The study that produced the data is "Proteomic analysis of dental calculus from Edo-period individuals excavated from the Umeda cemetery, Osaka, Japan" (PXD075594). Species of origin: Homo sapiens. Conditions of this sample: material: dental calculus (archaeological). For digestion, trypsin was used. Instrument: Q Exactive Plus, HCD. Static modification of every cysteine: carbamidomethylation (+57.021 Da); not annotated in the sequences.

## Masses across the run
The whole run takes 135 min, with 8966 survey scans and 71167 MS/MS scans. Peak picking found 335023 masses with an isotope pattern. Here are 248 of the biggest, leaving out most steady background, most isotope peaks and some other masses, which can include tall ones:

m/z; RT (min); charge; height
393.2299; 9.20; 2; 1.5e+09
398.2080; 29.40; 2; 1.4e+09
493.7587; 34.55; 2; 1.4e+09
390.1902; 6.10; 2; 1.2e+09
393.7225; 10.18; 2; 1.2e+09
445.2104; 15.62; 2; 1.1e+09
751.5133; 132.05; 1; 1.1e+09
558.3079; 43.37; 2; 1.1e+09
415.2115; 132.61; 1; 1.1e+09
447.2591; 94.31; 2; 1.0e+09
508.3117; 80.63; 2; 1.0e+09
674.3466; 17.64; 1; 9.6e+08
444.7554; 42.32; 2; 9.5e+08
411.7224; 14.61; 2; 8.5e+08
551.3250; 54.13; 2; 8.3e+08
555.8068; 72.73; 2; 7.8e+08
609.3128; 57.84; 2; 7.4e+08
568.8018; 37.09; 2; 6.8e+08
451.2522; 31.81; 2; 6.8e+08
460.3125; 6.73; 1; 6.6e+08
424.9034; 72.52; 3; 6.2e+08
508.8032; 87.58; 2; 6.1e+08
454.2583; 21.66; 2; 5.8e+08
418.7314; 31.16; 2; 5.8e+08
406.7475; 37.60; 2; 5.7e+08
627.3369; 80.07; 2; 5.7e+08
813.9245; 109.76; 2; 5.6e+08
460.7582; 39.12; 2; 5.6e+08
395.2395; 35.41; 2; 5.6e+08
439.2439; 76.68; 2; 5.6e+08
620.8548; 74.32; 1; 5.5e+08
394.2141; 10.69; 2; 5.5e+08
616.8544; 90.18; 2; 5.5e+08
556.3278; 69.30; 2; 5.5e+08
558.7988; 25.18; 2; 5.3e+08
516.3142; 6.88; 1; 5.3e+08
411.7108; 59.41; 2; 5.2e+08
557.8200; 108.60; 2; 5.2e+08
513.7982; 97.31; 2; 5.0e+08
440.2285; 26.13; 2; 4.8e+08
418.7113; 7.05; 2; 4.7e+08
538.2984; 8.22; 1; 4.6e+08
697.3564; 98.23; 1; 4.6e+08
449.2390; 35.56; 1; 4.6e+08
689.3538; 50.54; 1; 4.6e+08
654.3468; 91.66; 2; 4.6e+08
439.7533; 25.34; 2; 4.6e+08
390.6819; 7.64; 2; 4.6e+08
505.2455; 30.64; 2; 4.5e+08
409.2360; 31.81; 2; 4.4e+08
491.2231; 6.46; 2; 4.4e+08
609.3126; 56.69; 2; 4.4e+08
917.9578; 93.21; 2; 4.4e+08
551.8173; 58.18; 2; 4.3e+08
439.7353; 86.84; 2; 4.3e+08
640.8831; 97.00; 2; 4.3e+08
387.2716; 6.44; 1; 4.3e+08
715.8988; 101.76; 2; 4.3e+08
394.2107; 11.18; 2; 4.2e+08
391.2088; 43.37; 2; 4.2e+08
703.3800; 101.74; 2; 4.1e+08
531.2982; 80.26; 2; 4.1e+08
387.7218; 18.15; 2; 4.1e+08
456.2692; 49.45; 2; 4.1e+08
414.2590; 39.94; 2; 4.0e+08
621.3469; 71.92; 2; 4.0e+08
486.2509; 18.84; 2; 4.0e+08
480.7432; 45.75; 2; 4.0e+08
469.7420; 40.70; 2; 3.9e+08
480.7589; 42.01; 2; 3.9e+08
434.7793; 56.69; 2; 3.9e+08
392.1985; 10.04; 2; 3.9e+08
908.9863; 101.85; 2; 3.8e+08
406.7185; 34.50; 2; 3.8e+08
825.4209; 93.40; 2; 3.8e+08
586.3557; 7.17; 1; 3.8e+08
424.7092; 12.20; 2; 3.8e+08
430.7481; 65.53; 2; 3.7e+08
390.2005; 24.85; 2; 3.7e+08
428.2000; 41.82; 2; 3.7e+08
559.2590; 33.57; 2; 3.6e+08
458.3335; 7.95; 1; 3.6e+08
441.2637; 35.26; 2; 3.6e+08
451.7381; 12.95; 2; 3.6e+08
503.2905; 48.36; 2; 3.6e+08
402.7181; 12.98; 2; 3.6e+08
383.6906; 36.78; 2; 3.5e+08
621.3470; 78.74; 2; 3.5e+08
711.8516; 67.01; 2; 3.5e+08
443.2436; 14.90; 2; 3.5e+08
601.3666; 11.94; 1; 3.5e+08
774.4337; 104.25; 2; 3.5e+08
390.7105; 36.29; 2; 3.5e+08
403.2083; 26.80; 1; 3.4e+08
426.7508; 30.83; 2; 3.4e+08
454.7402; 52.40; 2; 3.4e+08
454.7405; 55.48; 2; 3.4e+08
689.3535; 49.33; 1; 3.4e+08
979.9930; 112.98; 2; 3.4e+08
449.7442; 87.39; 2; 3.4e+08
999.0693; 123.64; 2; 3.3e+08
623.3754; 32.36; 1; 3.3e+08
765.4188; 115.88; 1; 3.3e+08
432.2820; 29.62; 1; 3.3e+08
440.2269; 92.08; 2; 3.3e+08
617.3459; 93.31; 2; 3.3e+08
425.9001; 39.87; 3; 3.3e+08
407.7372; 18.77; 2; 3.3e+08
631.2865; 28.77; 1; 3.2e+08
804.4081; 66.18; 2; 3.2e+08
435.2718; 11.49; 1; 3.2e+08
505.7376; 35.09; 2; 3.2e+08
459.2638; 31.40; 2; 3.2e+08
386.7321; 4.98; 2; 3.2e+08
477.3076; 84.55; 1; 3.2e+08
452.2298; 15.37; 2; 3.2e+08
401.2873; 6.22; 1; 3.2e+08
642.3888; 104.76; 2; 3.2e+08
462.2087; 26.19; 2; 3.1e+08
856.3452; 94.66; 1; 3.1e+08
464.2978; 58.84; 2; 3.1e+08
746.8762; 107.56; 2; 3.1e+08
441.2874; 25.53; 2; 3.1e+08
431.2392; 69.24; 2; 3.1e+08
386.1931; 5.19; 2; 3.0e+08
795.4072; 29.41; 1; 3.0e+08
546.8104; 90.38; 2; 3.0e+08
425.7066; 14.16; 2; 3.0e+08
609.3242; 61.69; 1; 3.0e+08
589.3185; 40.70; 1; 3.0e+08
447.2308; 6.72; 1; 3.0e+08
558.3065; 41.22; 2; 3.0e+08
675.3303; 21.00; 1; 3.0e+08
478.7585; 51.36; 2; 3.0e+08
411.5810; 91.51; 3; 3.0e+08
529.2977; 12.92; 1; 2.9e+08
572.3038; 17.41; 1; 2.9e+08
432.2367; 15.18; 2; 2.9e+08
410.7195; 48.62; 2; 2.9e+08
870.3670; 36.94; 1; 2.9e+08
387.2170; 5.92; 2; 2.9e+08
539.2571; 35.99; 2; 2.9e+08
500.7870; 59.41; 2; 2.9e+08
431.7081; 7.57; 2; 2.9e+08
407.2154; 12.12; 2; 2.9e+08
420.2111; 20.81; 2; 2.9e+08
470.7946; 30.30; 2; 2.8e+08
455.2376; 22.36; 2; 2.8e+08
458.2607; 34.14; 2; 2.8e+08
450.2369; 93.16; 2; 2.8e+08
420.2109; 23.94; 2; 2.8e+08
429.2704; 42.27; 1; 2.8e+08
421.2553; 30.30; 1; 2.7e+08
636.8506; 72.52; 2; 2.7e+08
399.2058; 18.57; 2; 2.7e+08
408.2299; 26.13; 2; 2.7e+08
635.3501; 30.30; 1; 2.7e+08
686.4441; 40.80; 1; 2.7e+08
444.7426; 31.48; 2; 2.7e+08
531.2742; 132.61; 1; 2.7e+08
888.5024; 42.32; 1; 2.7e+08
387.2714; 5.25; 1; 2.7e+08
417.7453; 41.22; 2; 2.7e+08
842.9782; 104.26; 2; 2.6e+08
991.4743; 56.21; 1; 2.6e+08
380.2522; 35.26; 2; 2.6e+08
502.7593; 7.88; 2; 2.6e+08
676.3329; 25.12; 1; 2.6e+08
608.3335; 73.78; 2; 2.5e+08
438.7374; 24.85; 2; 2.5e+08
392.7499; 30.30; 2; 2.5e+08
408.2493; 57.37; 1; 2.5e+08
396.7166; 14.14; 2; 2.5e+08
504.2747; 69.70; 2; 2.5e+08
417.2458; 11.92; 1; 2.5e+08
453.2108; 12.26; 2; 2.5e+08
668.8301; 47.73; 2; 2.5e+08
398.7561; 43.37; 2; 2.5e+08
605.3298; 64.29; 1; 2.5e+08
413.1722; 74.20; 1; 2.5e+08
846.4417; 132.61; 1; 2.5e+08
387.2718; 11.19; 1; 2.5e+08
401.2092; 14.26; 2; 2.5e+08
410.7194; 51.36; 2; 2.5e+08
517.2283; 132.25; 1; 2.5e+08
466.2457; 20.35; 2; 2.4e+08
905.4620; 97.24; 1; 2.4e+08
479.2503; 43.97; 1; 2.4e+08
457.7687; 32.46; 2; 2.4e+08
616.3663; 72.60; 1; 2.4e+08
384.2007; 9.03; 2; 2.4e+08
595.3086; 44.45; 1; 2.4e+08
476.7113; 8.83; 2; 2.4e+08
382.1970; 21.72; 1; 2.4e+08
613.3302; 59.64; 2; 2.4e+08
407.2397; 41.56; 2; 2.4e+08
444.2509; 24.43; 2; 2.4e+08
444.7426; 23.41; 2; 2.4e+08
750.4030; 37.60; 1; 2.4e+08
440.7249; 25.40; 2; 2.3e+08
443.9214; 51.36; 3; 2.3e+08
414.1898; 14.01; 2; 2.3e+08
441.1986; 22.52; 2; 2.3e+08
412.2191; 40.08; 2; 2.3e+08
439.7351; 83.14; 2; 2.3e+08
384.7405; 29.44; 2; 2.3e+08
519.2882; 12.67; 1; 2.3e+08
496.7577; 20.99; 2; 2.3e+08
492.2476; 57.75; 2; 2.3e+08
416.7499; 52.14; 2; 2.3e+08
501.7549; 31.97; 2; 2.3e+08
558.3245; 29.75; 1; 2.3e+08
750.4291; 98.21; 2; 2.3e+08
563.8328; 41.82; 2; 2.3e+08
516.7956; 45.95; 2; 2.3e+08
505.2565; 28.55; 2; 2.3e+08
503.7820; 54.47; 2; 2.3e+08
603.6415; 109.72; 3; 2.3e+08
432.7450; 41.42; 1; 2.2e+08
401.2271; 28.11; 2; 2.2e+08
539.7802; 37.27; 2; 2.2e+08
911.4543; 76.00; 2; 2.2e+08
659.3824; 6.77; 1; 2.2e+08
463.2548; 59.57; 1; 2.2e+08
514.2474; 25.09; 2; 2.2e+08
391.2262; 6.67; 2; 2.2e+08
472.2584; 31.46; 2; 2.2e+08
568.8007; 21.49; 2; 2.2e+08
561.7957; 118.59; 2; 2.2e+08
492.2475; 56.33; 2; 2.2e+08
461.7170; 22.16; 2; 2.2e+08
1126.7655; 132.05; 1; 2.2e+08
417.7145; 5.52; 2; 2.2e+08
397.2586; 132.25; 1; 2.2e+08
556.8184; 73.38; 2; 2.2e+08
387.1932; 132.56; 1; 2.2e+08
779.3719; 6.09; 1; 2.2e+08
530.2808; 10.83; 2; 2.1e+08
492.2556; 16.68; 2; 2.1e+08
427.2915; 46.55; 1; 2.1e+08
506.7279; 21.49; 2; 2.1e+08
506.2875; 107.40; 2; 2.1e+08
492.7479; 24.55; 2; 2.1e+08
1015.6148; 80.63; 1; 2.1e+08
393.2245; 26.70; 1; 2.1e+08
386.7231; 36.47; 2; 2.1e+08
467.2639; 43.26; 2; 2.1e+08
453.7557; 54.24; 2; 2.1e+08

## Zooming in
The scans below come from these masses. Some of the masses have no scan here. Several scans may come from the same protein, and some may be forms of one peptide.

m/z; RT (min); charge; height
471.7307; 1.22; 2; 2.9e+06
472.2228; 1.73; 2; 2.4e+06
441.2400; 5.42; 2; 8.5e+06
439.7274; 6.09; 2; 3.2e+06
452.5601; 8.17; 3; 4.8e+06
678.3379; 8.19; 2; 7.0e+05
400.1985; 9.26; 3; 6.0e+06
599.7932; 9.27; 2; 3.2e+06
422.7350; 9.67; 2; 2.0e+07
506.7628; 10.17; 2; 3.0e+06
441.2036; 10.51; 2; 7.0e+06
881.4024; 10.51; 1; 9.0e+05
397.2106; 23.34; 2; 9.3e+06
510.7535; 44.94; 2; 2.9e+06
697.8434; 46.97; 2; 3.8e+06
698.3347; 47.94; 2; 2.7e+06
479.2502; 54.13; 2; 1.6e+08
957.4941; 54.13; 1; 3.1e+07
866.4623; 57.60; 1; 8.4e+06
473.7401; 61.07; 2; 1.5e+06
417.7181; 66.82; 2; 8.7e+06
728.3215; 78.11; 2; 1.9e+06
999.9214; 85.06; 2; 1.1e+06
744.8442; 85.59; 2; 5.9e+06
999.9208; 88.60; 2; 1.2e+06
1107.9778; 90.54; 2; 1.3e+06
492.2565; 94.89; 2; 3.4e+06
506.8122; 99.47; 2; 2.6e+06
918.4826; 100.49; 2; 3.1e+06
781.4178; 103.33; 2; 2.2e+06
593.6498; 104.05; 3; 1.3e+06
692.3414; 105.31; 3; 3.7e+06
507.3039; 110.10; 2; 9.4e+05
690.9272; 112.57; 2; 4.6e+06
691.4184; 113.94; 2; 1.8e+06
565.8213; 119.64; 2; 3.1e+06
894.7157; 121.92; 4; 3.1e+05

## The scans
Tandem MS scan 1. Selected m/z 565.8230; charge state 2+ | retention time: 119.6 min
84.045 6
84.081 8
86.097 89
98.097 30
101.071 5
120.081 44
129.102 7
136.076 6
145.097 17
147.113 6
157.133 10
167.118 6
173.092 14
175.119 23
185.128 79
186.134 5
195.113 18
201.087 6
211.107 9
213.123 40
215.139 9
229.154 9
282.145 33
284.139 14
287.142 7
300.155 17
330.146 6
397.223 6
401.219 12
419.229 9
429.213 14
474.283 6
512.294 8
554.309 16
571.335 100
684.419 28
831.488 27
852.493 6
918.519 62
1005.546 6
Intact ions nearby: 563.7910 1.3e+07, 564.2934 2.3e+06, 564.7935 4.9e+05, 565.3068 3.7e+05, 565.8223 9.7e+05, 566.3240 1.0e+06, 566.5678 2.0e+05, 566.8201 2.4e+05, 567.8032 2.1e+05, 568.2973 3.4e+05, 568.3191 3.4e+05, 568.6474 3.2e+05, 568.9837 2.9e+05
Possible sequences:
- [Delta:H(2)C(2)]-VSSFLPWIR (85%)
Labelled peaks:
y1 175.119
y3 474.283
y4 571.335
y5 684.419
y6 831.488
y7 918.519
y8 1005.546
b2 213.123
b3 300.155
y4-17 554.309
b2-18 195.113
b3-18 282.145
b4-18 429.213
a1 98.097
a2 185.128
internal PW 284.139
internal LPW 397.223
immonium L/I 86.097
immonium F 120.081

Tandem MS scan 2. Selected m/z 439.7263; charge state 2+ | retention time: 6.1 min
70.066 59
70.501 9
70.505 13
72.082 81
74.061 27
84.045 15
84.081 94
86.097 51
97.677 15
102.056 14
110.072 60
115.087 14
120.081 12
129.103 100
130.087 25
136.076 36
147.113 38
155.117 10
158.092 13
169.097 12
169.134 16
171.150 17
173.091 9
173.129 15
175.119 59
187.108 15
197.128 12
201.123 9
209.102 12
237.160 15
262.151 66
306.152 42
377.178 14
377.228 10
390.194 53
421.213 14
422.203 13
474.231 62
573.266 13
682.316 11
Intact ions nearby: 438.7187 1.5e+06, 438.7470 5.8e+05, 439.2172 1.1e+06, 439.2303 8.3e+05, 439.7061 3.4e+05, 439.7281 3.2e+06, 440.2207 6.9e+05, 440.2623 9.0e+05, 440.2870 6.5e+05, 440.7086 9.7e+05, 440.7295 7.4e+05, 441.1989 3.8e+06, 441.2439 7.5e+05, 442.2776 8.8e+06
Possible sequences:
- VPAHPDSR (99%)
Labelled peaks:
y1 175.119
y2 262.151
y3 377.178
y4 474.231
y5^2 306.152
y7^2 390.194
b2 197.128
y1-17 158.092
a2 169.134
internal PA 169.097
internal AH 209.102
immonium P 70.066
immonium V 72.082
immonium H 110.072

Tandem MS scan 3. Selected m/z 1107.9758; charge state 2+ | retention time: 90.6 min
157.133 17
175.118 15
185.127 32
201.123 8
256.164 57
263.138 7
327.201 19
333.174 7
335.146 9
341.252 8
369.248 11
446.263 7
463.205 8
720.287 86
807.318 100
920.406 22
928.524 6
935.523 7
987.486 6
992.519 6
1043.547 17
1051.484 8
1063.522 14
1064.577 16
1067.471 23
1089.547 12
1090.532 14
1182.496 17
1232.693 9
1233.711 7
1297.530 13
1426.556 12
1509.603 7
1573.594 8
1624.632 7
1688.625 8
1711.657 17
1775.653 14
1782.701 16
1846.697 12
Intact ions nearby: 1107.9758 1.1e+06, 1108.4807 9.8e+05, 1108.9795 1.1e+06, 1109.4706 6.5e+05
Possible sequences:
- AIAIASDM[Oxidation]Q[Deamidated]DDFISPCGACR (99%)
Labelled peaks:
y1 175.118
y2 335.146
y4 463.205
y6 720.287
y7 807.318
y8 920.406
y9 1067.471
y10 1182.496
y11 1297.530
y12 1426.556
y13 1573.594
y14 1688.625
y15 1775.653
y16 1846.697
b2 185.127
b3 256.164
b4 369.248
y13-64 1509.603
y14-64 1624.632
y15-64 1711.657
y16-64 1782.701
a2 157.133
a4 341.252
internal IS 201.123

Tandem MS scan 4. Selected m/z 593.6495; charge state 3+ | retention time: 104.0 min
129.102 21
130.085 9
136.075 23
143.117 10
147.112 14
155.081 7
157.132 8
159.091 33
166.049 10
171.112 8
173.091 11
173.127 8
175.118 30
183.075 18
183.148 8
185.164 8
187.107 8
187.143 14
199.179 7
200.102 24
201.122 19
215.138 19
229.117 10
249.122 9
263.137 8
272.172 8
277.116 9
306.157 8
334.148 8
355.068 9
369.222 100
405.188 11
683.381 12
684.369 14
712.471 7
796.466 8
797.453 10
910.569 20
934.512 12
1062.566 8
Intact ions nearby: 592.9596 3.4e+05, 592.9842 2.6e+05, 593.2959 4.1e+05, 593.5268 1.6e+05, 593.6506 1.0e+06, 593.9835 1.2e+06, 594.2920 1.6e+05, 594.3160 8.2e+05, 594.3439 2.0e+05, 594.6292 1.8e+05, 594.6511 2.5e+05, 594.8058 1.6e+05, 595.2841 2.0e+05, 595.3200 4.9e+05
Possible sequences:
- AQWFAIQHISLN[Deamidated]PPR (95%)
Labelled peaks:
y1 175.118
y2 272.172
y3 369.222
y6 684.369
y7 797.453
y8 934.512
y9 1062.566
b2 200.102
b2-17 183.075
internal IS-28 173.127
internal IS 201.122
internal LN[Deamidated] 229.117
immonium W 159.091

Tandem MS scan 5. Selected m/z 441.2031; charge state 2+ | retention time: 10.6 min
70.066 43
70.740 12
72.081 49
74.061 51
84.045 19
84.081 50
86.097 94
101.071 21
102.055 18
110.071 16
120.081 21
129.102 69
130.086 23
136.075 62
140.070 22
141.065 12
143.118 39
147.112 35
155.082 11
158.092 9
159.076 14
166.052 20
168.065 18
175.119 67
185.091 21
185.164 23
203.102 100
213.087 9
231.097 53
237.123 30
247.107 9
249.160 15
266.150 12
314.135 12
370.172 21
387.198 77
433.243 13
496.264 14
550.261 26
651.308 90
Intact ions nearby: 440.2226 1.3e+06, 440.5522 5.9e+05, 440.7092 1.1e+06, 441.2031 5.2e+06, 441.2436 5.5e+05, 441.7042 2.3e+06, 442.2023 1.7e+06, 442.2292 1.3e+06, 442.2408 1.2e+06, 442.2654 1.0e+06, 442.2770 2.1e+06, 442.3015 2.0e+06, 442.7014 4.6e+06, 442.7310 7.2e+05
Possible sequences:
- TETYPDR (95%)
Labelled peaks:
y1 175.119
y3 387.198
y4 550.261
y5 651.308
b2 231.097
y1-17 158.092
y3-17 370.172
b2-18 213.087
b3-18 314.135
a1 74.061
a2 203.102
immonium P 70.066
immonium E-18 84.045
immonium E 102.055
immonium Y 136.075

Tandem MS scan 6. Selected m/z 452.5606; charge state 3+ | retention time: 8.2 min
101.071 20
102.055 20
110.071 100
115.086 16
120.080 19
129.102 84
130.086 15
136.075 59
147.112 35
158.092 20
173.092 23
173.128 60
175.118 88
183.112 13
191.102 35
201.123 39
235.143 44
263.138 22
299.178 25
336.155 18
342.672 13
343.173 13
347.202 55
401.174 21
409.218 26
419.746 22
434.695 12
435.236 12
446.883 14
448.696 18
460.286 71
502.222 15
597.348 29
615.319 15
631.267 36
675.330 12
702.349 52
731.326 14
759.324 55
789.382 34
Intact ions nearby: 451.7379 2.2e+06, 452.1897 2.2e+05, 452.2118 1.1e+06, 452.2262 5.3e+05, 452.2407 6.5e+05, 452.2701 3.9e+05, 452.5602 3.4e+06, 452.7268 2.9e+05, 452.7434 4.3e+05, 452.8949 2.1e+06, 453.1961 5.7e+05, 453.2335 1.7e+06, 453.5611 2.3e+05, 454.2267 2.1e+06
Possible sequences:
- REN[Deamidated]TQ[Deamidated]QHITAR (90%)
Labelled peaks:
y1 175.118
y3 347.202
y4 460.286
y5 597.348
y5^2 299.178
b3 401.174
b4 502.222
b5 631.267
b6 759.324
b7^2 448.696
y1-17 158.092
a6 731.326
prec-17^3 446.883
internal TA 173.092
immonium Q 101.071
immonium E 102.055
immonium H 110.071

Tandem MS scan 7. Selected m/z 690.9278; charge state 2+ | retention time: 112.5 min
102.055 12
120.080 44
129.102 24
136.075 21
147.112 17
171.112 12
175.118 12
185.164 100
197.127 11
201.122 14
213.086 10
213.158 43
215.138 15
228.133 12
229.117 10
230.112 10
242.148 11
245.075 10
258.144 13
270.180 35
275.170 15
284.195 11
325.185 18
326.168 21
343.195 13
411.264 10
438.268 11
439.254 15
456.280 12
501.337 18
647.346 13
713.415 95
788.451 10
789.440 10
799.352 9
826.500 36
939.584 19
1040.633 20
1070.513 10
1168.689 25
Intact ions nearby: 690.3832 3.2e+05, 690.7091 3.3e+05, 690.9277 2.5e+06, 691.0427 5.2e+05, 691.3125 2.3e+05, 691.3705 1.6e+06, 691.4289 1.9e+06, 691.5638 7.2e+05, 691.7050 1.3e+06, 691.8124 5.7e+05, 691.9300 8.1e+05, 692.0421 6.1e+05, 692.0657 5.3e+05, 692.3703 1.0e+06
Possible sequences:
- VLGATLLPDLIQK (99%)
Labelled peaks:
y1 147.112
y2 275.170
y4 501.337
y6 713.415
y7 826.500
y8 939.584
y9 1040.633
y11 1168.689
b2 213.158
b3 270.180
y1-18 129.102
y2-17 258.144
a2 185.164
internal LG 171.112
internal TL-18 197.127
internal DL-28 201.122
internal PD 213.086
internal TL 215.138
internal DL 229.117
internal GAT 230.112
internal IQ 242.148
internal LPD 326.168
internal LGAT 343.195
internal LLPD 439.254

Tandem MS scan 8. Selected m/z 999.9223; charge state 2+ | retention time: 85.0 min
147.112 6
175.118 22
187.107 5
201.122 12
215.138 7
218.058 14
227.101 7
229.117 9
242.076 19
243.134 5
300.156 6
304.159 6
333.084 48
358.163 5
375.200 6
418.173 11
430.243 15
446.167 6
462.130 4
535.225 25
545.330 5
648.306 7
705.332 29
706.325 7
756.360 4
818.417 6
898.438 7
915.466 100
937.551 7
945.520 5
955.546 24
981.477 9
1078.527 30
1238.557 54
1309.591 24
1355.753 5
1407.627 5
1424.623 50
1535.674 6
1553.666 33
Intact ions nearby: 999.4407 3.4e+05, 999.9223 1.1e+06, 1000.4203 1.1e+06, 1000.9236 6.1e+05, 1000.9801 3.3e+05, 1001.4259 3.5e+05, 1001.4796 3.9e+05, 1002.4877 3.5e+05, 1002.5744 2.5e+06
Possible sequences:
- GCN[Deamidated]IEN[Deamidated]ACYPLGICAER (99%)
Labelled peaks:
y1 175.118
y2 304.159
y3 375.200
y4 535.225
y5 648.306
y6 705.332
y7 818.417
y8 915.466
y9 1078.527
y10 1238.557
y11 1309.591
y12 1424.623
y13 1553.666
b2 218.058
b3 333.084
b4 446.167
y8-17 898.438
a4 418.173
internal N[Deamidated]I-28 201.122
internal IE-28 215.138
internal N[Deamidated]I 229.117
internal IE 243.134

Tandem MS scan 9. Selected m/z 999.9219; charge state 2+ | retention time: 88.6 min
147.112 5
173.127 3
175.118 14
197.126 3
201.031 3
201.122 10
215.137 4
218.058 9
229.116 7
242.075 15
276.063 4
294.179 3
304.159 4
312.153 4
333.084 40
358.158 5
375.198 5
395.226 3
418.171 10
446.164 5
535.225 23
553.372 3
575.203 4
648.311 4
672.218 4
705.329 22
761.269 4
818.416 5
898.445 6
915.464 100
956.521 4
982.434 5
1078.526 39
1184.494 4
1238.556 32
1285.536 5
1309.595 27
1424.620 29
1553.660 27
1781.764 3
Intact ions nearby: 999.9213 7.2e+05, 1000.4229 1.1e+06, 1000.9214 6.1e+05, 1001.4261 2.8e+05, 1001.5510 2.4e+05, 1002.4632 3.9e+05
Same precursor as scan 8, but 4 min later. The peaks in common include scan 8's y6, y7, y8, y9, y10, y11, y12 and y13.
Possible sequences:
- GCN[Deamidated]IEN[Deamidated]ACYPLGICAER (99%)
Labelled peaks:
y1 175.118
y2 304.159
y3 375.198
y4 535.225
y5 648.311
y6 705.329
y7 818.416
y8 915.464
y9 1078.526
y10 1238.556
y11 1309.595
y12 1424.620
y13 1553.660
y15 1781.764
b2 218.058
b3 333.084
b4 446.164
b5 575.203
b7 761.269
y8-17 898.445
b6-18 672.218
a4 418.171
internal N[Deamidated]I-28 201.122
internal N[Deamidated]I 229.116
internal CN[Deamidated] 276.063
internal N[Deamidated]IE 358.158

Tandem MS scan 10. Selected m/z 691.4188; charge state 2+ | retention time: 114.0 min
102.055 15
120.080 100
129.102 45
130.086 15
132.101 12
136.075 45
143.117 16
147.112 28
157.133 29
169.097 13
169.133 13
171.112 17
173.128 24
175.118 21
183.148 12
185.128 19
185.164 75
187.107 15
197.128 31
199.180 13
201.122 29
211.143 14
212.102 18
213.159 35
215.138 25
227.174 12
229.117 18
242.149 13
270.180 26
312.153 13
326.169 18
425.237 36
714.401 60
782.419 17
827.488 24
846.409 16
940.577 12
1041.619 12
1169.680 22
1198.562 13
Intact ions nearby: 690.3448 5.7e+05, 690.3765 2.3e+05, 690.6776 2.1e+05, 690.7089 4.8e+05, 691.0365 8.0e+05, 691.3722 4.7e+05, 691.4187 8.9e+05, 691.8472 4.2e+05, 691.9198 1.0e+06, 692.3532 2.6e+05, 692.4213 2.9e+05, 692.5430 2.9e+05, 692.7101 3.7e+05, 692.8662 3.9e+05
Relative to scan 7, this peptide measures about 0.98 Da heavier. Shared peaks include that scan's b2, b3 and y1. Moved by the same mass: that scan's y6 to 714.401, y7 to 827.488, y8 to 940.577, y9 to 1041.619, y11 to 1169.680.
Possible sequences:
- VLGATLLPDLIQ[Deamidated]K (95%)
Labelled peaks:
y1 147.112
y6 714.401
y7 827.488
y8 940.577
y9 1041.619
y11 1169.680
b2 213.159
b3 270.180
y1-18 129.102
y1-17 130.086
a2 185.164
internal LGA 242.149
internal LPD 326.169

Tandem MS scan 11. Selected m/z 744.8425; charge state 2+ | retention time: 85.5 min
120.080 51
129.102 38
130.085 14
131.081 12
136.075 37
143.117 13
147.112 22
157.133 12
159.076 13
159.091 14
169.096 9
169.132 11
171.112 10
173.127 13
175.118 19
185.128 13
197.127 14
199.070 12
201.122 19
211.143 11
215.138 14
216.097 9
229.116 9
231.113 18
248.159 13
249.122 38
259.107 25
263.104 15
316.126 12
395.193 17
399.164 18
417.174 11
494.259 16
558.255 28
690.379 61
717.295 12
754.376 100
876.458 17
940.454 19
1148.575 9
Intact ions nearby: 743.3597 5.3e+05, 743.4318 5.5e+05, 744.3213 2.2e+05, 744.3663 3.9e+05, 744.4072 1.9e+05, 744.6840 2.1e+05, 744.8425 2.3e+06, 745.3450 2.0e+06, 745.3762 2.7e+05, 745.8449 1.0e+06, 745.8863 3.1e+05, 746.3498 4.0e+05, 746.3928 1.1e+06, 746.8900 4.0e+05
Possible sequences:
- EFGTNWPVYM[Oxidation]TK (99%)
Labelled peaks:
y1 147.112
y2 248.159
y3 395.193
y4 558.255
y6 754.376
y7 940.454
y1-18 129.102
y1-17 130.085
y4-64 494.259
y6-64 690.379
y7-64 876.458
b2-18 259.107
b3-18 316.126
b4-18 417.174
b6-18 717.295
a2 249.122
internal GT-28 131.081
internal GT 159.076
internal PV-28 169.132
internal PV 197.127
internal TN 216.097
immonium F 120.080
immonium Y 136.075
immonium W 159.091

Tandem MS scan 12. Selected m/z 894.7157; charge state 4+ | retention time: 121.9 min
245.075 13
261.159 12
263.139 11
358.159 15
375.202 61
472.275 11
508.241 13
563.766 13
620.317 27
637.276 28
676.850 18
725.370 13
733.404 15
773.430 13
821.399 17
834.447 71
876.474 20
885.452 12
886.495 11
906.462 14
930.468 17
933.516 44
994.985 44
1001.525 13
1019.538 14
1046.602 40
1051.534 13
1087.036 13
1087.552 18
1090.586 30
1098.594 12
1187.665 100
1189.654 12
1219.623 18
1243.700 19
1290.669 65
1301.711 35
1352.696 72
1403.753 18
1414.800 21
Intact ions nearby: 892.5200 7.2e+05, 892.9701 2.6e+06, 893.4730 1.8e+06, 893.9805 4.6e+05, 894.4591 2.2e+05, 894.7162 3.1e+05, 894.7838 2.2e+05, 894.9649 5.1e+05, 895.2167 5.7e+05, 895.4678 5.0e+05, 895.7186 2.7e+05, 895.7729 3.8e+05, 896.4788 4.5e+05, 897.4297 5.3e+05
Possible sequences:
- SGN[Deamidated]TFRPEVHLLPPPSEELALN[Deamidated]ELVTLTCLAR (75%)
Labelled peaks:
y5 620.317
y6 733.404
y7 834.447
y8 933.516
y9 1046.602
y11 1290.669
y12 1403.753
b10^2 563.766
b12 1352.696
b12^2 676.850
b13^2 725.370
b17^2 930.468
b18^2 994.985
b19^2 1051.534
internal N[Deamidated]E 245.075
internal LN[Deamidated]E 358.159
internal PPPSE 508.241
internal PPPSEE 637.276

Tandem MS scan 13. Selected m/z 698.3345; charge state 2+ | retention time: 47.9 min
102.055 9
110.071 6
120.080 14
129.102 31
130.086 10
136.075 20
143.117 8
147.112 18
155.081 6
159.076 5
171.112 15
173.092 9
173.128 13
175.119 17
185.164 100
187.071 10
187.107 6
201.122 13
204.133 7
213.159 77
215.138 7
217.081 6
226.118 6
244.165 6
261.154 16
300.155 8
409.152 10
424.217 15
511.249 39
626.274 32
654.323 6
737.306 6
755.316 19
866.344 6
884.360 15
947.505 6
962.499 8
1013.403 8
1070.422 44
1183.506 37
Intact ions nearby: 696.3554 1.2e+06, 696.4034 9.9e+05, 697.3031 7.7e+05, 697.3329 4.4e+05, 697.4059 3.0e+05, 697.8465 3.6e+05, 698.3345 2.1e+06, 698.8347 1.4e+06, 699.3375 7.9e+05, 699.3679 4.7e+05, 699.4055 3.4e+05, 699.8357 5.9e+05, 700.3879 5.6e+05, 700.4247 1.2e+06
Possible sequences:
- IVLGQ[Deamidated]EQ[Deamidated]DSYGGK (99%)
Labelled peaks:
y1 147.112
y2 204.133
y3 261.154
y4 424.217
y5 511.249
y6 626.274
y7 755.316
y8 884.360
y9 1013.403
y10 1070.422
y11 1183.506
b2 213.159
y1-18 129.102
y1-17 130.086
y2-17 187.107
y7-18 737.306
y8-18 866.344
a2 185.164
internal LG-28 143.117
internal GQ[Deamidated]-28 159.076
internal LG 171.112
internal GQ[Deamidated] 187.071
internal LGQ[Deamidated] 300.155
immonium E 102.055
immonium Y 136.075

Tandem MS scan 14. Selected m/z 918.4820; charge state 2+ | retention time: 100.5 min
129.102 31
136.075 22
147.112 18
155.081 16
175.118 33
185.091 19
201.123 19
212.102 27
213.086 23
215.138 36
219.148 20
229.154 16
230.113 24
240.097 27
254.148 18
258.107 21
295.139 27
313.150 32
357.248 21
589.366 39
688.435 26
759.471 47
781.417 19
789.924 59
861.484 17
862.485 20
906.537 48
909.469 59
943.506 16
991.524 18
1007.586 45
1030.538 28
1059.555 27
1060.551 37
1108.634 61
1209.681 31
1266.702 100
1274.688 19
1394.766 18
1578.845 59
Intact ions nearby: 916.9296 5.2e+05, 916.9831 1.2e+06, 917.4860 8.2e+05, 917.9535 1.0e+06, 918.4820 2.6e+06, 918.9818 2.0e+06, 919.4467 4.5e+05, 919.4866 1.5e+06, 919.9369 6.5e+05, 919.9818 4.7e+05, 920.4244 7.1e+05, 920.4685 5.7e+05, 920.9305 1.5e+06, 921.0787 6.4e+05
Possible sequences:
- QEPSQGTTTFAVTSILR (99%)
Labelled peaks:
y1 175.118
y5 589.366
y6 688.435
y7 759.471
y8 906.537
y9 1007.586
y10 1108.634
y11 1209.681
y12 1266.702
y13 1394.766
y15 1578.845
y15^2 789.924
b2 258.107
y15-17^2 781.417
b2-18 240.097
a2 230.113
prec-18^2 909.469
internal PS 185.091
internal VT 201.123
internal PSQ-18 295.139
internal PSQ 313.150

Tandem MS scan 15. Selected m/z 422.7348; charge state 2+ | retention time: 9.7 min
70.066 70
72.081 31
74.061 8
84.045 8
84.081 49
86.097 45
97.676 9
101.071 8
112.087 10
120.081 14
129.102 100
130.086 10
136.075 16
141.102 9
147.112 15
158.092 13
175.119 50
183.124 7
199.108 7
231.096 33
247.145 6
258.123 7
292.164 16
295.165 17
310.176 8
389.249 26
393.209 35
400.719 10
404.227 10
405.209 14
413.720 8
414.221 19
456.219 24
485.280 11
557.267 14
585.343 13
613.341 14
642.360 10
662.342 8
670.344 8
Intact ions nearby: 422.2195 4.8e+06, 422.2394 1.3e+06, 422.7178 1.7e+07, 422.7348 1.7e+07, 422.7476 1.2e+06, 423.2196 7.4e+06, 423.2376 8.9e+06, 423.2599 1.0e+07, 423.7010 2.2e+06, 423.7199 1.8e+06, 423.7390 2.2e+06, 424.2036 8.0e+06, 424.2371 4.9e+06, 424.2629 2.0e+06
Possible sequences:
- [Delta:H(2)C(2)]-RGTDTLR (75%)
Labelled peaks:
y1 175.119
y3 389.249
y6 662.342
b1 183.124
b4 456.219
b5 557.267
b6 670.344
y1-17 158.092
prec-17^2 414.221
immonium T 74.061
immonium L/I 86.097
immonium R-17 112.087

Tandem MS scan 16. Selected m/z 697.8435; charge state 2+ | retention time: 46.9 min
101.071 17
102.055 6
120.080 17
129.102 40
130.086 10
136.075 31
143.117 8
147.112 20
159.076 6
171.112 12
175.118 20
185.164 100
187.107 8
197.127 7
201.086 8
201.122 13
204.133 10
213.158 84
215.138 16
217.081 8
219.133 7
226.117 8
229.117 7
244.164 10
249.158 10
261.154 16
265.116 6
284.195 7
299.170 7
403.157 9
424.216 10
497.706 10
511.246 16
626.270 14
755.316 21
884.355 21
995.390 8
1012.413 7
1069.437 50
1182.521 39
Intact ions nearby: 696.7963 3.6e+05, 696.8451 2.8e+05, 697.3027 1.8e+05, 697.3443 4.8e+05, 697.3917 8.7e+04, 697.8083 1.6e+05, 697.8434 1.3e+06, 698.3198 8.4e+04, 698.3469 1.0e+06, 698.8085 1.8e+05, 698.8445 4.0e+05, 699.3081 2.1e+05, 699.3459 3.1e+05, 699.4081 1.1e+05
Against scan 13, this peptide measures about 0.98 Da lighter. Recurring here: that scan's y1, y2, y3, y4, y5, y6, y7 and y8. Shifted by that mass: scan 13's y9 to 1012.413, y10 to 1069.437, y11 to 1182.521.
Possible sequences:
- IVLGQEQ[Deamidated]DSYGGK (99%)
Labelled peaks:
y1 147.112
y2 204.133
y3 261.154
y4 424.216
y5 511.246
y6 626.270
y7 755.316
y8 884.355
y9 1012.413
y10 1069.437
y11 1182.521
b2 213.158
y1-18 129.102
y1-17 130.086
y2-17 187.107
y9-17 995.390
y9-18^2 497.706
a2 185.164
internal LG-28 143.117
internal LG 171.112
internal LGQ 299.170
immonium Q 101.071
immonium E 102.055
immonium Y 136.075

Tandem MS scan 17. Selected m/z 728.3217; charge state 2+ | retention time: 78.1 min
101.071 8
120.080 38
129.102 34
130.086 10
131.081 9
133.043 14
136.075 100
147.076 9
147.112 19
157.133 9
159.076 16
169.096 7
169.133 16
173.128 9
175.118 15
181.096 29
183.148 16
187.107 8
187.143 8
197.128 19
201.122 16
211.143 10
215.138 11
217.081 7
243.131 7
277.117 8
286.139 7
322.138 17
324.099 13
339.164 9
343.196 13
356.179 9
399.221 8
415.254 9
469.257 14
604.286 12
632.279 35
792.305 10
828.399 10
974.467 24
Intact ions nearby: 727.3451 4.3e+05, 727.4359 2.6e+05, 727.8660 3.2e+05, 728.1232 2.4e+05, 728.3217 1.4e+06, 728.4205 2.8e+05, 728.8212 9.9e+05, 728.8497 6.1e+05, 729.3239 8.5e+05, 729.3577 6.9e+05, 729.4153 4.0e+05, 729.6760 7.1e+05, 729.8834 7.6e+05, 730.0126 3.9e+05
Possible sequences:
- SAYCPYSHFPVGA (70%)
Labelled peaks:
y2 147.076
y4 343.196
y9 974.467
b2 159.076
b3 322.138
a2 131.081
internal PYSHF 632.279
immonium F 120.080
immonium C(cam) 133.043
immonium Y 136.075

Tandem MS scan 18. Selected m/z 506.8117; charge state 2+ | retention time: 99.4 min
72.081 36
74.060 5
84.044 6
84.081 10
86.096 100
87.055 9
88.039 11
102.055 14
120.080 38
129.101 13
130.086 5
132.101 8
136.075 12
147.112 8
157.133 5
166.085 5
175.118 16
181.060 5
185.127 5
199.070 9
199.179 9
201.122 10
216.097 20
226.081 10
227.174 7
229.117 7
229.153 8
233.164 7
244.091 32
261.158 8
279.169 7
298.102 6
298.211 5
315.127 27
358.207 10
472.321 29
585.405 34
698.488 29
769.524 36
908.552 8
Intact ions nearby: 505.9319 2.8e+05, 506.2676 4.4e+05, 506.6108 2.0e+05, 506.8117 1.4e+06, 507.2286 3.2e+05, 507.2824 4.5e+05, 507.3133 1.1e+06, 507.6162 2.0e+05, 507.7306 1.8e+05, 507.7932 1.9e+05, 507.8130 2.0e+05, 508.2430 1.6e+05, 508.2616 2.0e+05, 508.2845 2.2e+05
Possible sequences:
- NEALIALLR (99%)
Labelled peaks:
y1 175.118
y4 472.321
y5 585.405
y6 698.488
y7 769.524
b2 244.091
b3 315.127
b2-18 226.081
b3-17 298.102
a1 87.055
a2 216.097
internal AL-28 157.133
internal AL 185.127
internal LI-28 199.179
internal LI 227.174
internal ALI 298.211
immonium E-18 84.044
immonium L/I 86.096
immonium E 102.055

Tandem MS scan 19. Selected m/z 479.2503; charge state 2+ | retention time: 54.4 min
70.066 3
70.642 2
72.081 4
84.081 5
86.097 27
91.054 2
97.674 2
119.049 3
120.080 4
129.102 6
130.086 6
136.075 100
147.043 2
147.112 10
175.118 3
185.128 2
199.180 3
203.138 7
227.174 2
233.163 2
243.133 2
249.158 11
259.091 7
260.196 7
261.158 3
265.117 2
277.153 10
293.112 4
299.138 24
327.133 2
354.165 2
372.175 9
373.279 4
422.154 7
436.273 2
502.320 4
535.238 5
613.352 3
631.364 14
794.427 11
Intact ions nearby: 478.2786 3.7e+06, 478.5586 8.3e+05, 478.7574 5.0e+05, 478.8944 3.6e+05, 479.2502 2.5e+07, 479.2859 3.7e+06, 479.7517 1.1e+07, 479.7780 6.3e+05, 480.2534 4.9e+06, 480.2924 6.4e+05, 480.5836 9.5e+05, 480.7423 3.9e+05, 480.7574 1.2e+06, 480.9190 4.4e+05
Possible sequences:
- YYEELLK (99%)
Labelled peaks:
y1 147.112
y2 260.196
y3 373.279
y4 502.320
y5 631.364
y6 794.427
b2 327.133
y1-18 129.102
y1-17 130.086
y5-18 613.352
a2 299.138
internal LL-28 199.180
internal LL 227.174
internal EL 243.133
internal EE 259.091
internal YE-28 265.117
internal YE 293.112
internal EEL-18 354.165
internal EEL 372.175
internal YEE 422.154
internal YEEL 535.238
immonium K-17 84.081
immonium L/I 86.097
immonium Y 136.075

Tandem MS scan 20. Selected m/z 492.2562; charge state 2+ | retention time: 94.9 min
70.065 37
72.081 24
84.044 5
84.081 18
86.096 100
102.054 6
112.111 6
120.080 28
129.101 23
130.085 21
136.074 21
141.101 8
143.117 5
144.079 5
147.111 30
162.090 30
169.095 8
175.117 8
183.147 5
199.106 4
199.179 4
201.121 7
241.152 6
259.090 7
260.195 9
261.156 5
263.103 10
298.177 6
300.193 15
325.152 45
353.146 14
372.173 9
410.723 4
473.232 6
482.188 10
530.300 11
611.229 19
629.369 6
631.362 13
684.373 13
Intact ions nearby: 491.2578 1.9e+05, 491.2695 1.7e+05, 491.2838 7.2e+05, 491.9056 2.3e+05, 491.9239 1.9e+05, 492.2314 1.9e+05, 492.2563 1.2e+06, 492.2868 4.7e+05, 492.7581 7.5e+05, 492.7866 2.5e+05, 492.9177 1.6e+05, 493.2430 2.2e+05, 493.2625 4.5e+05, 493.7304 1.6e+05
Relative to scan 19, the neutral mass is about 26.01 Da heavier. Shared peaks include scan 19's y1, y2 and y5. Moved by the same mass: scan 19's b2 to 353.146.
Possible sequences:
- [Delta:H(2)C(2)]-YYEELLK (85%)
Labelled peaks:
y1 147.111
y2 260.195
y5 631.362
b2 353.146
b3 482.188
b4 611.229
y1-18 129.101
y1-17 130.085
a1 162.090
a2 325.152
internal EE 259.090
internal EEL 372.173
immonium E-18 84.044
immonium K-17 84.081
immonium L/I 86.096
immonium E 102.054
immonium Y 136.074

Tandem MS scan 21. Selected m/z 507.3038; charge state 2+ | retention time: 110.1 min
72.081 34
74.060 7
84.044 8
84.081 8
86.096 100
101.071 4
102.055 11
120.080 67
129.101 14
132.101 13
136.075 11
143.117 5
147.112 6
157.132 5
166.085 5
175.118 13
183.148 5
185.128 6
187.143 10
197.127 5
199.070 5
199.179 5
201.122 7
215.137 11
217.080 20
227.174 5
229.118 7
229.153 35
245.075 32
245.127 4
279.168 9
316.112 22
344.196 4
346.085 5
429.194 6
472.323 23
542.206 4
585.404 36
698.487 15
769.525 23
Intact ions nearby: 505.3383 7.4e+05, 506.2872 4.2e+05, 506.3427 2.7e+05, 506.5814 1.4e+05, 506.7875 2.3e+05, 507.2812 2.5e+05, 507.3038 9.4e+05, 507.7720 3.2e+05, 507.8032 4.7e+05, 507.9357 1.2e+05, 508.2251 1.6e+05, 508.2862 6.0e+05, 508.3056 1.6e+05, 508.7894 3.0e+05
Against scan 18, this peptide measures about 0.98 Da heavier. The peaks in common include scan 18's y1, y4, y5, y6 and y7. Moved by the same mass: scan 18's b2 to 245.075, b3 to 316.112.
Possible sequences:
- N[Deamidated]EALIALLR (98%)
Labelled peaks:
y1 175.118
y4 472.323
y5 585.404
y6 698.487
y7 769.525
b2 245.075
b3 316.112
b4 429.194
a2 217.080
internal AL-28 157.132
internal AL 185.128
internal LI-28 199.179
internal LI 227.174
immonium E-18 84.044
immonium L/I 86.096
immonium E 102.055

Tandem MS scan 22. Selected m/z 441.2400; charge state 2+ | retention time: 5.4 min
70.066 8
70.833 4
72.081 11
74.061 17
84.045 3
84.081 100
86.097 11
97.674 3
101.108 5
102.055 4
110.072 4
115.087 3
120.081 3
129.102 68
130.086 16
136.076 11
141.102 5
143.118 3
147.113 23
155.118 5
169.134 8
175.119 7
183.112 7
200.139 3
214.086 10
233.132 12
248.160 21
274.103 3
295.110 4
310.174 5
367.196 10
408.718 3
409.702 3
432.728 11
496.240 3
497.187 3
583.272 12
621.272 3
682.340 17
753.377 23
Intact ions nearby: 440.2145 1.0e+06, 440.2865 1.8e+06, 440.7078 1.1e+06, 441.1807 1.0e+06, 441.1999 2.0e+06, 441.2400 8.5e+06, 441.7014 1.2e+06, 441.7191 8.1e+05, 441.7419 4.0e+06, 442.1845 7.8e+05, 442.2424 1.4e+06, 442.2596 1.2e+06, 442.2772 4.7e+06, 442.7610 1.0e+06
Possible sequences:
- KAVSEGYK (99%)
Labelled peaks:
y1 147.113
y2 310.174
y3 367.196
y4 496.240
y5 583.272
y6 682.340
y7 753.377
b2 200.139
y1-18 129.102
y1-17 130.086
b2-17 183.112
a1 101.108
prec-17^2 432.728
internal SEG 274.103
immonium V 72.081
immonium E-18 84.045
immonium K-17 84.081
immonium E 102.055
immonium Y 136.076

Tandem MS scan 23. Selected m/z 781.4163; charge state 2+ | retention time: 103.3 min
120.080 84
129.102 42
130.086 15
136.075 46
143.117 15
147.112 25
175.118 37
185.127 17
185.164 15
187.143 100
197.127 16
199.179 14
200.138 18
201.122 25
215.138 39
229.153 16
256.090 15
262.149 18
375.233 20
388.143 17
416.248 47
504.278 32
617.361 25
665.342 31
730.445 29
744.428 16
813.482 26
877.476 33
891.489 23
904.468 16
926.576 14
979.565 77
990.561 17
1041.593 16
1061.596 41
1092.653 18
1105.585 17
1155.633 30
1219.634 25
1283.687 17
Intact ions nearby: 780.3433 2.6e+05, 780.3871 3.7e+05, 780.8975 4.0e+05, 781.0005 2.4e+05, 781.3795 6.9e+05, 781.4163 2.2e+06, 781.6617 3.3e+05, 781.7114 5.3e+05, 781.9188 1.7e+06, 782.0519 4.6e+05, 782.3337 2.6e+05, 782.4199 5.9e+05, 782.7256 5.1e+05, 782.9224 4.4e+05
Possible sequences:
- TIQNDIM[Oxidation]LLQ[Deamidated]LSR (99%)
Labelled peaks:
y1 175.118
y2 262.149
y3 375.233
y4 504.278
y5 617.361
y6 730.445
y7 877.476
y8 990.561
y9 1105.585
y10 1219.634
b2 215.138
y7-64 813.482
y9-64 1041.593
y10-64 1155.633
y11-64 1283.687
y11-18^2 665.342
b2-18 197.127
a2 187.143

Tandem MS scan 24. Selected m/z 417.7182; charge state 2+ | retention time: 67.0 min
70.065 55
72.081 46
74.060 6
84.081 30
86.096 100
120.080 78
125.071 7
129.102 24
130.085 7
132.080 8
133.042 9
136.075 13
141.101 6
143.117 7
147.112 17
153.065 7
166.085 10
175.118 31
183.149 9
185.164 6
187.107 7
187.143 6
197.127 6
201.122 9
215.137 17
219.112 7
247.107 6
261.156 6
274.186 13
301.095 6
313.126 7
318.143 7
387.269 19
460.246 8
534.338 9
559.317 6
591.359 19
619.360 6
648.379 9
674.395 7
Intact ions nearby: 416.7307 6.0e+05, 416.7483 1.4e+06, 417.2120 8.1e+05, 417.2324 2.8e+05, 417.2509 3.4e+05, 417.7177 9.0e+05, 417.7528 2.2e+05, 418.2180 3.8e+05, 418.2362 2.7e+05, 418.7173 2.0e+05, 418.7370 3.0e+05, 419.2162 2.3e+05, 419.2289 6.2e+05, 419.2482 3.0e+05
Possible sequences:
- [Delta:H(2)C(2)]-CGGFLVR (90%)
Labelled peaks:
y1 175.118
y2 274.186
y3 387.269
y4 534.338
y5 591.359
y6 648.379
b3 301.095
internal FL 261.156
immonium V 72.081
immonium L/I 86.096
immonium F 120.080
immonium C(cam) 133.042

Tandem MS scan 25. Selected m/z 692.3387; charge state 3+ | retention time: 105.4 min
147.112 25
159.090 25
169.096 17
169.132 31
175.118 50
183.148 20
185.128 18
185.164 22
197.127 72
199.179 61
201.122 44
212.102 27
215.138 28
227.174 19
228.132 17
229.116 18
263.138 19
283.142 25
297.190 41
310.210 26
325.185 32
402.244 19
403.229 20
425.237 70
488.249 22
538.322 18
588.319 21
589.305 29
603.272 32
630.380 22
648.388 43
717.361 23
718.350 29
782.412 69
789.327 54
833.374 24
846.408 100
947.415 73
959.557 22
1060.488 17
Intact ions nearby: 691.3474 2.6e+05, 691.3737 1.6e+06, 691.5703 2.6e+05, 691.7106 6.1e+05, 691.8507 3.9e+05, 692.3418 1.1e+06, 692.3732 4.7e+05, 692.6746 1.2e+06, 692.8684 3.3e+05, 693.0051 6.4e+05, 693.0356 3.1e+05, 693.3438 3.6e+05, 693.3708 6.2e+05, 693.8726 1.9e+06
Possible sequences:
- IIPGGIYN[Deamidated]ADLNDEWVQ[Deamidated]R (75%)
Labelled peaks:
y1 175.118
y3 403.229
y4 589.305
y5 718.350
y6 833.374
y7 947.415
y8 1060.488
b2 227.174
a2 199.179
internal PGG 212.102
internal GGI 228.132
internal IPGG 325.185
internal PGGIY 488.249
internal PGGIYN[Deamidated] 603.272
immonium W 159.090

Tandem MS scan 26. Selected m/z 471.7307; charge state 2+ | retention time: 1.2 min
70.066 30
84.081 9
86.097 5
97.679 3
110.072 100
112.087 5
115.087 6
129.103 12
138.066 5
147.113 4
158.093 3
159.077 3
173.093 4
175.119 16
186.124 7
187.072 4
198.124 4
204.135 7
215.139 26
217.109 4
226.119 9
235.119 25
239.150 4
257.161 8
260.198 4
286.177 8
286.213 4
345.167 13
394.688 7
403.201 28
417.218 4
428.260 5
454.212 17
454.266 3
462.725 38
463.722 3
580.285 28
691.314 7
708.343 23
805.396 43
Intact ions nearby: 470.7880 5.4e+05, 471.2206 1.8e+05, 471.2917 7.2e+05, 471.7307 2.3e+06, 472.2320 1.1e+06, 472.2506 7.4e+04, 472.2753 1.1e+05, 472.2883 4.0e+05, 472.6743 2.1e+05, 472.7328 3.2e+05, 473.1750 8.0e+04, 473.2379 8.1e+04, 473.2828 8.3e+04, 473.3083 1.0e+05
Possible sequences:
- HPQYNQR (98%)
Labelled peaks:
y1 175.119
y3 417.218
y4 580.285
y5 708.343
y6 805.396
y6^2 403.201
b2 235.119
y1-17 158.093
y5-17 691.314
y6-17^2 394.688
b2-18 217.109
b3-18 345.167
prec-18^2 462.725
internal PQ-28 198.124
internal PQ 226.119
immonium P 70.066
immonium H 110.072
immonium R-17 112.087

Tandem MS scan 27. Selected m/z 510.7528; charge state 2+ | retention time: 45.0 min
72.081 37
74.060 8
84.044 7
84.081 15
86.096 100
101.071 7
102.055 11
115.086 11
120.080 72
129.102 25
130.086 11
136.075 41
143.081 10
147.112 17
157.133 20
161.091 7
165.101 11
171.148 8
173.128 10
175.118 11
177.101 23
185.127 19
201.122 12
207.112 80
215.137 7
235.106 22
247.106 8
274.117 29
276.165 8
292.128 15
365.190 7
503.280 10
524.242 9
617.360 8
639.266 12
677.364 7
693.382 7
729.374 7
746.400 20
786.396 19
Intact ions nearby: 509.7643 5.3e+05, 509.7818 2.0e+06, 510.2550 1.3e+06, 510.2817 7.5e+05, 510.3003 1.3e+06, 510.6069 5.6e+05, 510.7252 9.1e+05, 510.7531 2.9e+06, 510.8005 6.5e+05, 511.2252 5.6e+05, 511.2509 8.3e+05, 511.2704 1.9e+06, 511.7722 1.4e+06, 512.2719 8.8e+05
Possible sequences:
- SFGPEDLQK (95%)
Labelled peaks:
y1 147.112
y4 503.280
y6 729.374
y6^2 365.190
y7 786.396
b2 235.106
b3 292.128
y1-18 129.102
y1-17 130.086
b3-18 274.117
a2 207.112
immonium E-18 84.044
immonium K-17 84.081
immonium L/I 86.096
immonium Q 101.071
immonium E 102.055
immonium F 120.080

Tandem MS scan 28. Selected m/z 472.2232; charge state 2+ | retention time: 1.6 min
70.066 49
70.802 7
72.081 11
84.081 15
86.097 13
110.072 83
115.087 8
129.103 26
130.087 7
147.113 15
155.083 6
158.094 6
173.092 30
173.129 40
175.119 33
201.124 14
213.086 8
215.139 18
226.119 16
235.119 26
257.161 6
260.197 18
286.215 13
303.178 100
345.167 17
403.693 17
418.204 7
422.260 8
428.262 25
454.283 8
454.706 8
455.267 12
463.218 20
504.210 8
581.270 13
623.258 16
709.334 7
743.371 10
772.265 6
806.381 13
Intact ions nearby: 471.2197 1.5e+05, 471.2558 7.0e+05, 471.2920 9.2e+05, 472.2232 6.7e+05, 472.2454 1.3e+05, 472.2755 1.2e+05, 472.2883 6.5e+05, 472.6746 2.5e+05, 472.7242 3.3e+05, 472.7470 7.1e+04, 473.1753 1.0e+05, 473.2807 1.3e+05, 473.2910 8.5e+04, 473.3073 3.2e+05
Compared with scan 26, this peptide measures about 0.99 Da heavier. The peaks in common include that scan's b2 and y1. Shifted by that mass, divided by the ion's charge: that scan's y3 to 418.204, y4 to 581.270, y5 to 709.334, y6 to 806.381, y6^2 to 403.693.
Possible sequences:
- HPQYN[Deamidated]QR (95%)
Labelled peaks:
y1 175.119
y2 303.178
y3 418.204
y4 581.270
y5 709.334
y6 806.381
y6^2 403.693
b2 235.119
y1-17 158.094
b3-18 345.167
b5-18 623.258
prec-18^2 463.218
internal PQ 226.119
internal PQYN[Deamidated] 504.210
immonium P 70.066
immonium H 110.072

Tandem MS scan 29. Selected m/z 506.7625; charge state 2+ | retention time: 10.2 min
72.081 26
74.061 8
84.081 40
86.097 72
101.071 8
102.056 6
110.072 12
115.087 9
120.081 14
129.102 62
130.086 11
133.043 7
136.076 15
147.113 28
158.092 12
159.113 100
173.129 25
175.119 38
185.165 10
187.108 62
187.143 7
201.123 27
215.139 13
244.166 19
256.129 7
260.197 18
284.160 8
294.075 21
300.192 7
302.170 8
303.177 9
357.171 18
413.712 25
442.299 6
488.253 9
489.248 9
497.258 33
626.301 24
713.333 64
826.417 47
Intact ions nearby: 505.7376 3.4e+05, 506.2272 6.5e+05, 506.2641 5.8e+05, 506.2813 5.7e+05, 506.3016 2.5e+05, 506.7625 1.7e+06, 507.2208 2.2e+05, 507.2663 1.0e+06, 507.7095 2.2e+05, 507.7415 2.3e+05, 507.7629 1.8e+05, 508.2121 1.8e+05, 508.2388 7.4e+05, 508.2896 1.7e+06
Possible sequences:
- SVLSEGHQR (90%)
Labelled peaks:
y1 175.119
y2 303.177
y4 497.258
y5 626.301
y6 713.333
y6^2 357.171
y7 826.417
y7^2 413.712
b2 187.108
b3 300.192
y1-17 158.092
a2 159.113
internal LS-28 173.129
internal LS 201.123
immonium V 72.081
immonium L/I 86.097
immonium Q 101.071
immonium E 102.056
immonium H 110.072

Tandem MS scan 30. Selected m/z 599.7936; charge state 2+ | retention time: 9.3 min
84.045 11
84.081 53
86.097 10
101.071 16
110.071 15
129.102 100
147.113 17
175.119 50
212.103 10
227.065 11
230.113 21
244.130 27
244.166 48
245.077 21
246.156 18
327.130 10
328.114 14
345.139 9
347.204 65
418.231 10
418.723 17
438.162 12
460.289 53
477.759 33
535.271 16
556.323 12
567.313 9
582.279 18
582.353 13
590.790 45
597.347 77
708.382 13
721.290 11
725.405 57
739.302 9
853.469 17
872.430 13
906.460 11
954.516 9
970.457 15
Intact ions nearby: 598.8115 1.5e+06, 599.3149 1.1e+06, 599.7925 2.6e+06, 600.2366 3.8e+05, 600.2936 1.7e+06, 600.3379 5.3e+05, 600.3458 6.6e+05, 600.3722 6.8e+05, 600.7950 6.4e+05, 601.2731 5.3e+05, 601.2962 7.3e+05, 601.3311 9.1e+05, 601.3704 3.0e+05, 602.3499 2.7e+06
Compared with scan 6, the neutral mass is about 157.09 Da lighter. Shared peaks include scan 6's y1, y3, y4 and y5.
Possible sequences:
- EN[Deamidated]TQQHITAR (99%)
Labelled peaks:
y1 175.119
y2 246.156
y3 347.204
y4 460.289
y5 597.347
y6 725.405
y7 853.469
y8 954.516
y8^2 477.759
y9^2 535.271
b2 245.077
b6 739.302
y6-17 708.382
y7-18^2 418.231
y7-17^2 418.723
b2-18 227.065
b3-18 328.114
b6-18 721.290
prec-18^2 590.790
internal TQ-18 212.103
internal TQ 230.113
internal N[Deamidated]TQ-18 327.130
internal N[Deamidated]TQ 345.139
immonium E-18 84.045
immonium L/I 86.097
immonium Q 101.071
immonium H 110.071

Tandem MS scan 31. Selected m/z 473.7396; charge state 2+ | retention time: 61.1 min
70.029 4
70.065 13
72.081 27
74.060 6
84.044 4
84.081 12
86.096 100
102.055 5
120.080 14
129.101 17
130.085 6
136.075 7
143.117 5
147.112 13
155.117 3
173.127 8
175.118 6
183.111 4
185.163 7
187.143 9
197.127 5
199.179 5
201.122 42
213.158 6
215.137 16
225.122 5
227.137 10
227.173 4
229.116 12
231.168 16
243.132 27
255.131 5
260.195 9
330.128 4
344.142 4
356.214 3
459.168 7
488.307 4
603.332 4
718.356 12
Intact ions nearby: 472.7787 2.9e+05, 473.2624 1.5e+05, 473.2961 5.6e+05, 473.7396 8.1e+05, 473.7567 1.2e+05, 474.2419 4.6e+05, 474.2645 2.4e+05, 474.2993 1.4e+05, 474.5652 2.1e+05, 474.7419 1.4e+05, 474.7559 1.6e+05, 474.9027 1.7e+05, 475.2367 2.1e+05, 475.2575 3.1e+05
Possible sequences:
- DLDDVLEK (90%)
Labelled peaks:
y1 147.112
y4 488.307
y5 603.332
y6 718.356
b2 229.116
b3 344.142
b4 459.168
y1-18 129.101
y1-17 130.085
a2 201.122
internal VL-28 185.163
internal VL 213.158
internal LE-28 215.137
internal LE-18 225.122
internal LE 243.132
internal DDV 330.128
immonium V 72.081
immonium E-18 84.044
immonium K-17 84.081
immonium L/I 86.096
immonium E 102.055

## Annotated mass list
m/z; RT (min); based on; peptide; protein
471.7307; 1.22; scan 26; HPQYNQR; CTSG
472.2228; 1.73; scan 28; HPQYN[Deamidated]QR; CTSG
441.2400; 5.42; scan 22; KAVSEGYK; CDA
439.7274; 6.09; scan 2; VPAHPDSR; CIAO1
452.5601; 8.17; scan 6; REN[Deamidated]TQ[Deamidated]QHITAR; CTSG
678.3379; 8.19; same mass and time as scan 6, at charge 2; REN[Deamidated]TQ[Deamidated]QHITAR; CTSG
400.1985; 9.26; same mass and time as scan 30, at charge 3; EN[Deamidated]TQQHITAR; CTSG
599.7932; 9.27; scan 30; EN[Deamidated]TQQHITAR; CTSG
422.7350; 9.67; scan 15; [Delta:H(2)C(2)]-RGTDTLR (uncertain); CTSG, if the peptide is right
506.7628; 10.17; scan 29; SVLSEGHQR; CIAO1
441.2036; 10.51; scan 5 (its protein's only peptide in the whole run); TETYPDR; UNC13D (rests on one peptide)
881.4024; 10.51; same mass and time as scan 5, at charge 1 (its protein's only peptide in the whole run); TETYPDR; UNC13D (rests on one peptide)
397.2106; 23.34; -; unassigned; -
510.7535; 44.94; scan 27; SFGPEDLQK; CDA
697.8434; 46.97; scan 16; IVLGQEQ[Deamidated]DSYGGK; APCS
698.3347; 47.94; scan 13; IVLGQ[Deamidated]EQ[Deamidated]DSYGGK; APCS
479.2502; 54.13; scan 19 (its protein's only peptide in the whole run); YYEELLK; FAM91A1 (rests on one peptide)
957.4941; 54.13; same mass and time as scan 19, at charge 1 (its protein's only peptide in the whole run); YYEELLK; FAM91A1 (rests on one peptide)
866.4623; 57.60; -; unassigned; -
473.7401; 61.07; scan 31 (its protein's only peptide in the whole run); DLDDVLEK; TATDN3 (rests on one peptide)
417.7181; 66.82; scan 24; [Delta:H(2)C(2)]-CGGFLVR; CTSG
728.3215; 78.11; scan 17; SAYCPYSHFPVGA (uncertain); CDA, if the peptide is right
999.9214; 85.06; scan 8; GCN[Deamidated]IEN[Deamidated]ACYPLGICAER; CDA
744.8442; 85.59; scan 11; EFGTNWPVYM[Oxidation]TK; CDA
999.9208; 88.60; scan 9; GCN[Deamidated]IEN[Deamidated]ACYPLGICAER; CDA
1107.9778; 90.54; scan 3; AIAIASDM[Oxidation]Q[Deamidated]DDFISPCGACR; CDA
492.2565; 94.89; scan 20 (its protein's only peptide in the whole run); [Delta:H(2)C(2)]-YYEELLK; FAM91A1 (rests on one peptide)
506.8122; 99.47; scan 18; NEALIALLR; LCP1
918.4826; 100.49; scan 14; QEPSQGTTTFAVTSILR; IGHA1
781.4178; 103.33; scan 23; TIQNDIM[Oxidation]LLQ[Deamidated]LSR; CTSG
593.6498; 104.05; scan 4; AQWFAIQHISLN[Deamidated]PPR; RNASE3
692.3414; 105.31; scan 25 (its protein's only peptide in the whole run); IIPGGIYN[Deamidated]ADLNDEWVQ[Deamidated]R (uncertain); CST1, if the peptide is right (rests on one peptide)
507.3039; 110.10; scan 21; N[Deamidated]EALIALLR; LCP1
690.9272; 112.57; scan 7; VLGATLLPDLIQK; NPEPPS
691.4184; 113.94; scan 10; VLGATLLPDLIQ[Deamidated]K; NPEPPS
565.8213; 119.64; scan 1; [Delta:H(2)C(2)]-VSSFLPWIR; CTSG
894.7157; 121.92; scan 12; SGN[Deamidated]TFRPEVHLLPPPSEELALN[Deamidated]ELVTLTCLAR (uncertain); IGHA1 (or a close relative), if the peptide is right

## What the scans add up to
- Scans 1, 6, 23, 24, 26, 28 and 30: 6 peptides of Cathepsin G (CTSG, P08311). These scans cover residues 49-55, 82-92, 97-116 and 231-239 of its 255 residues. Scan 15 may belong here too.
- Scans 2 and 29: 2 peptides of Probable cytosolic iron-sulfur protein assembly protein CIAO1 (CIAO1, O76071). These scans cover residues 11-18 and 54-62 of its 339 residues.
- Scans 3, 8, 9, 11, 22 and 27: 5 peptides of Cytidine deaminase (CDA, P32320). These scans cover residues 52-68, 73-80, 84-103, 108-119 and 136-144 of its 146 residues. Scan 17 may belong here too.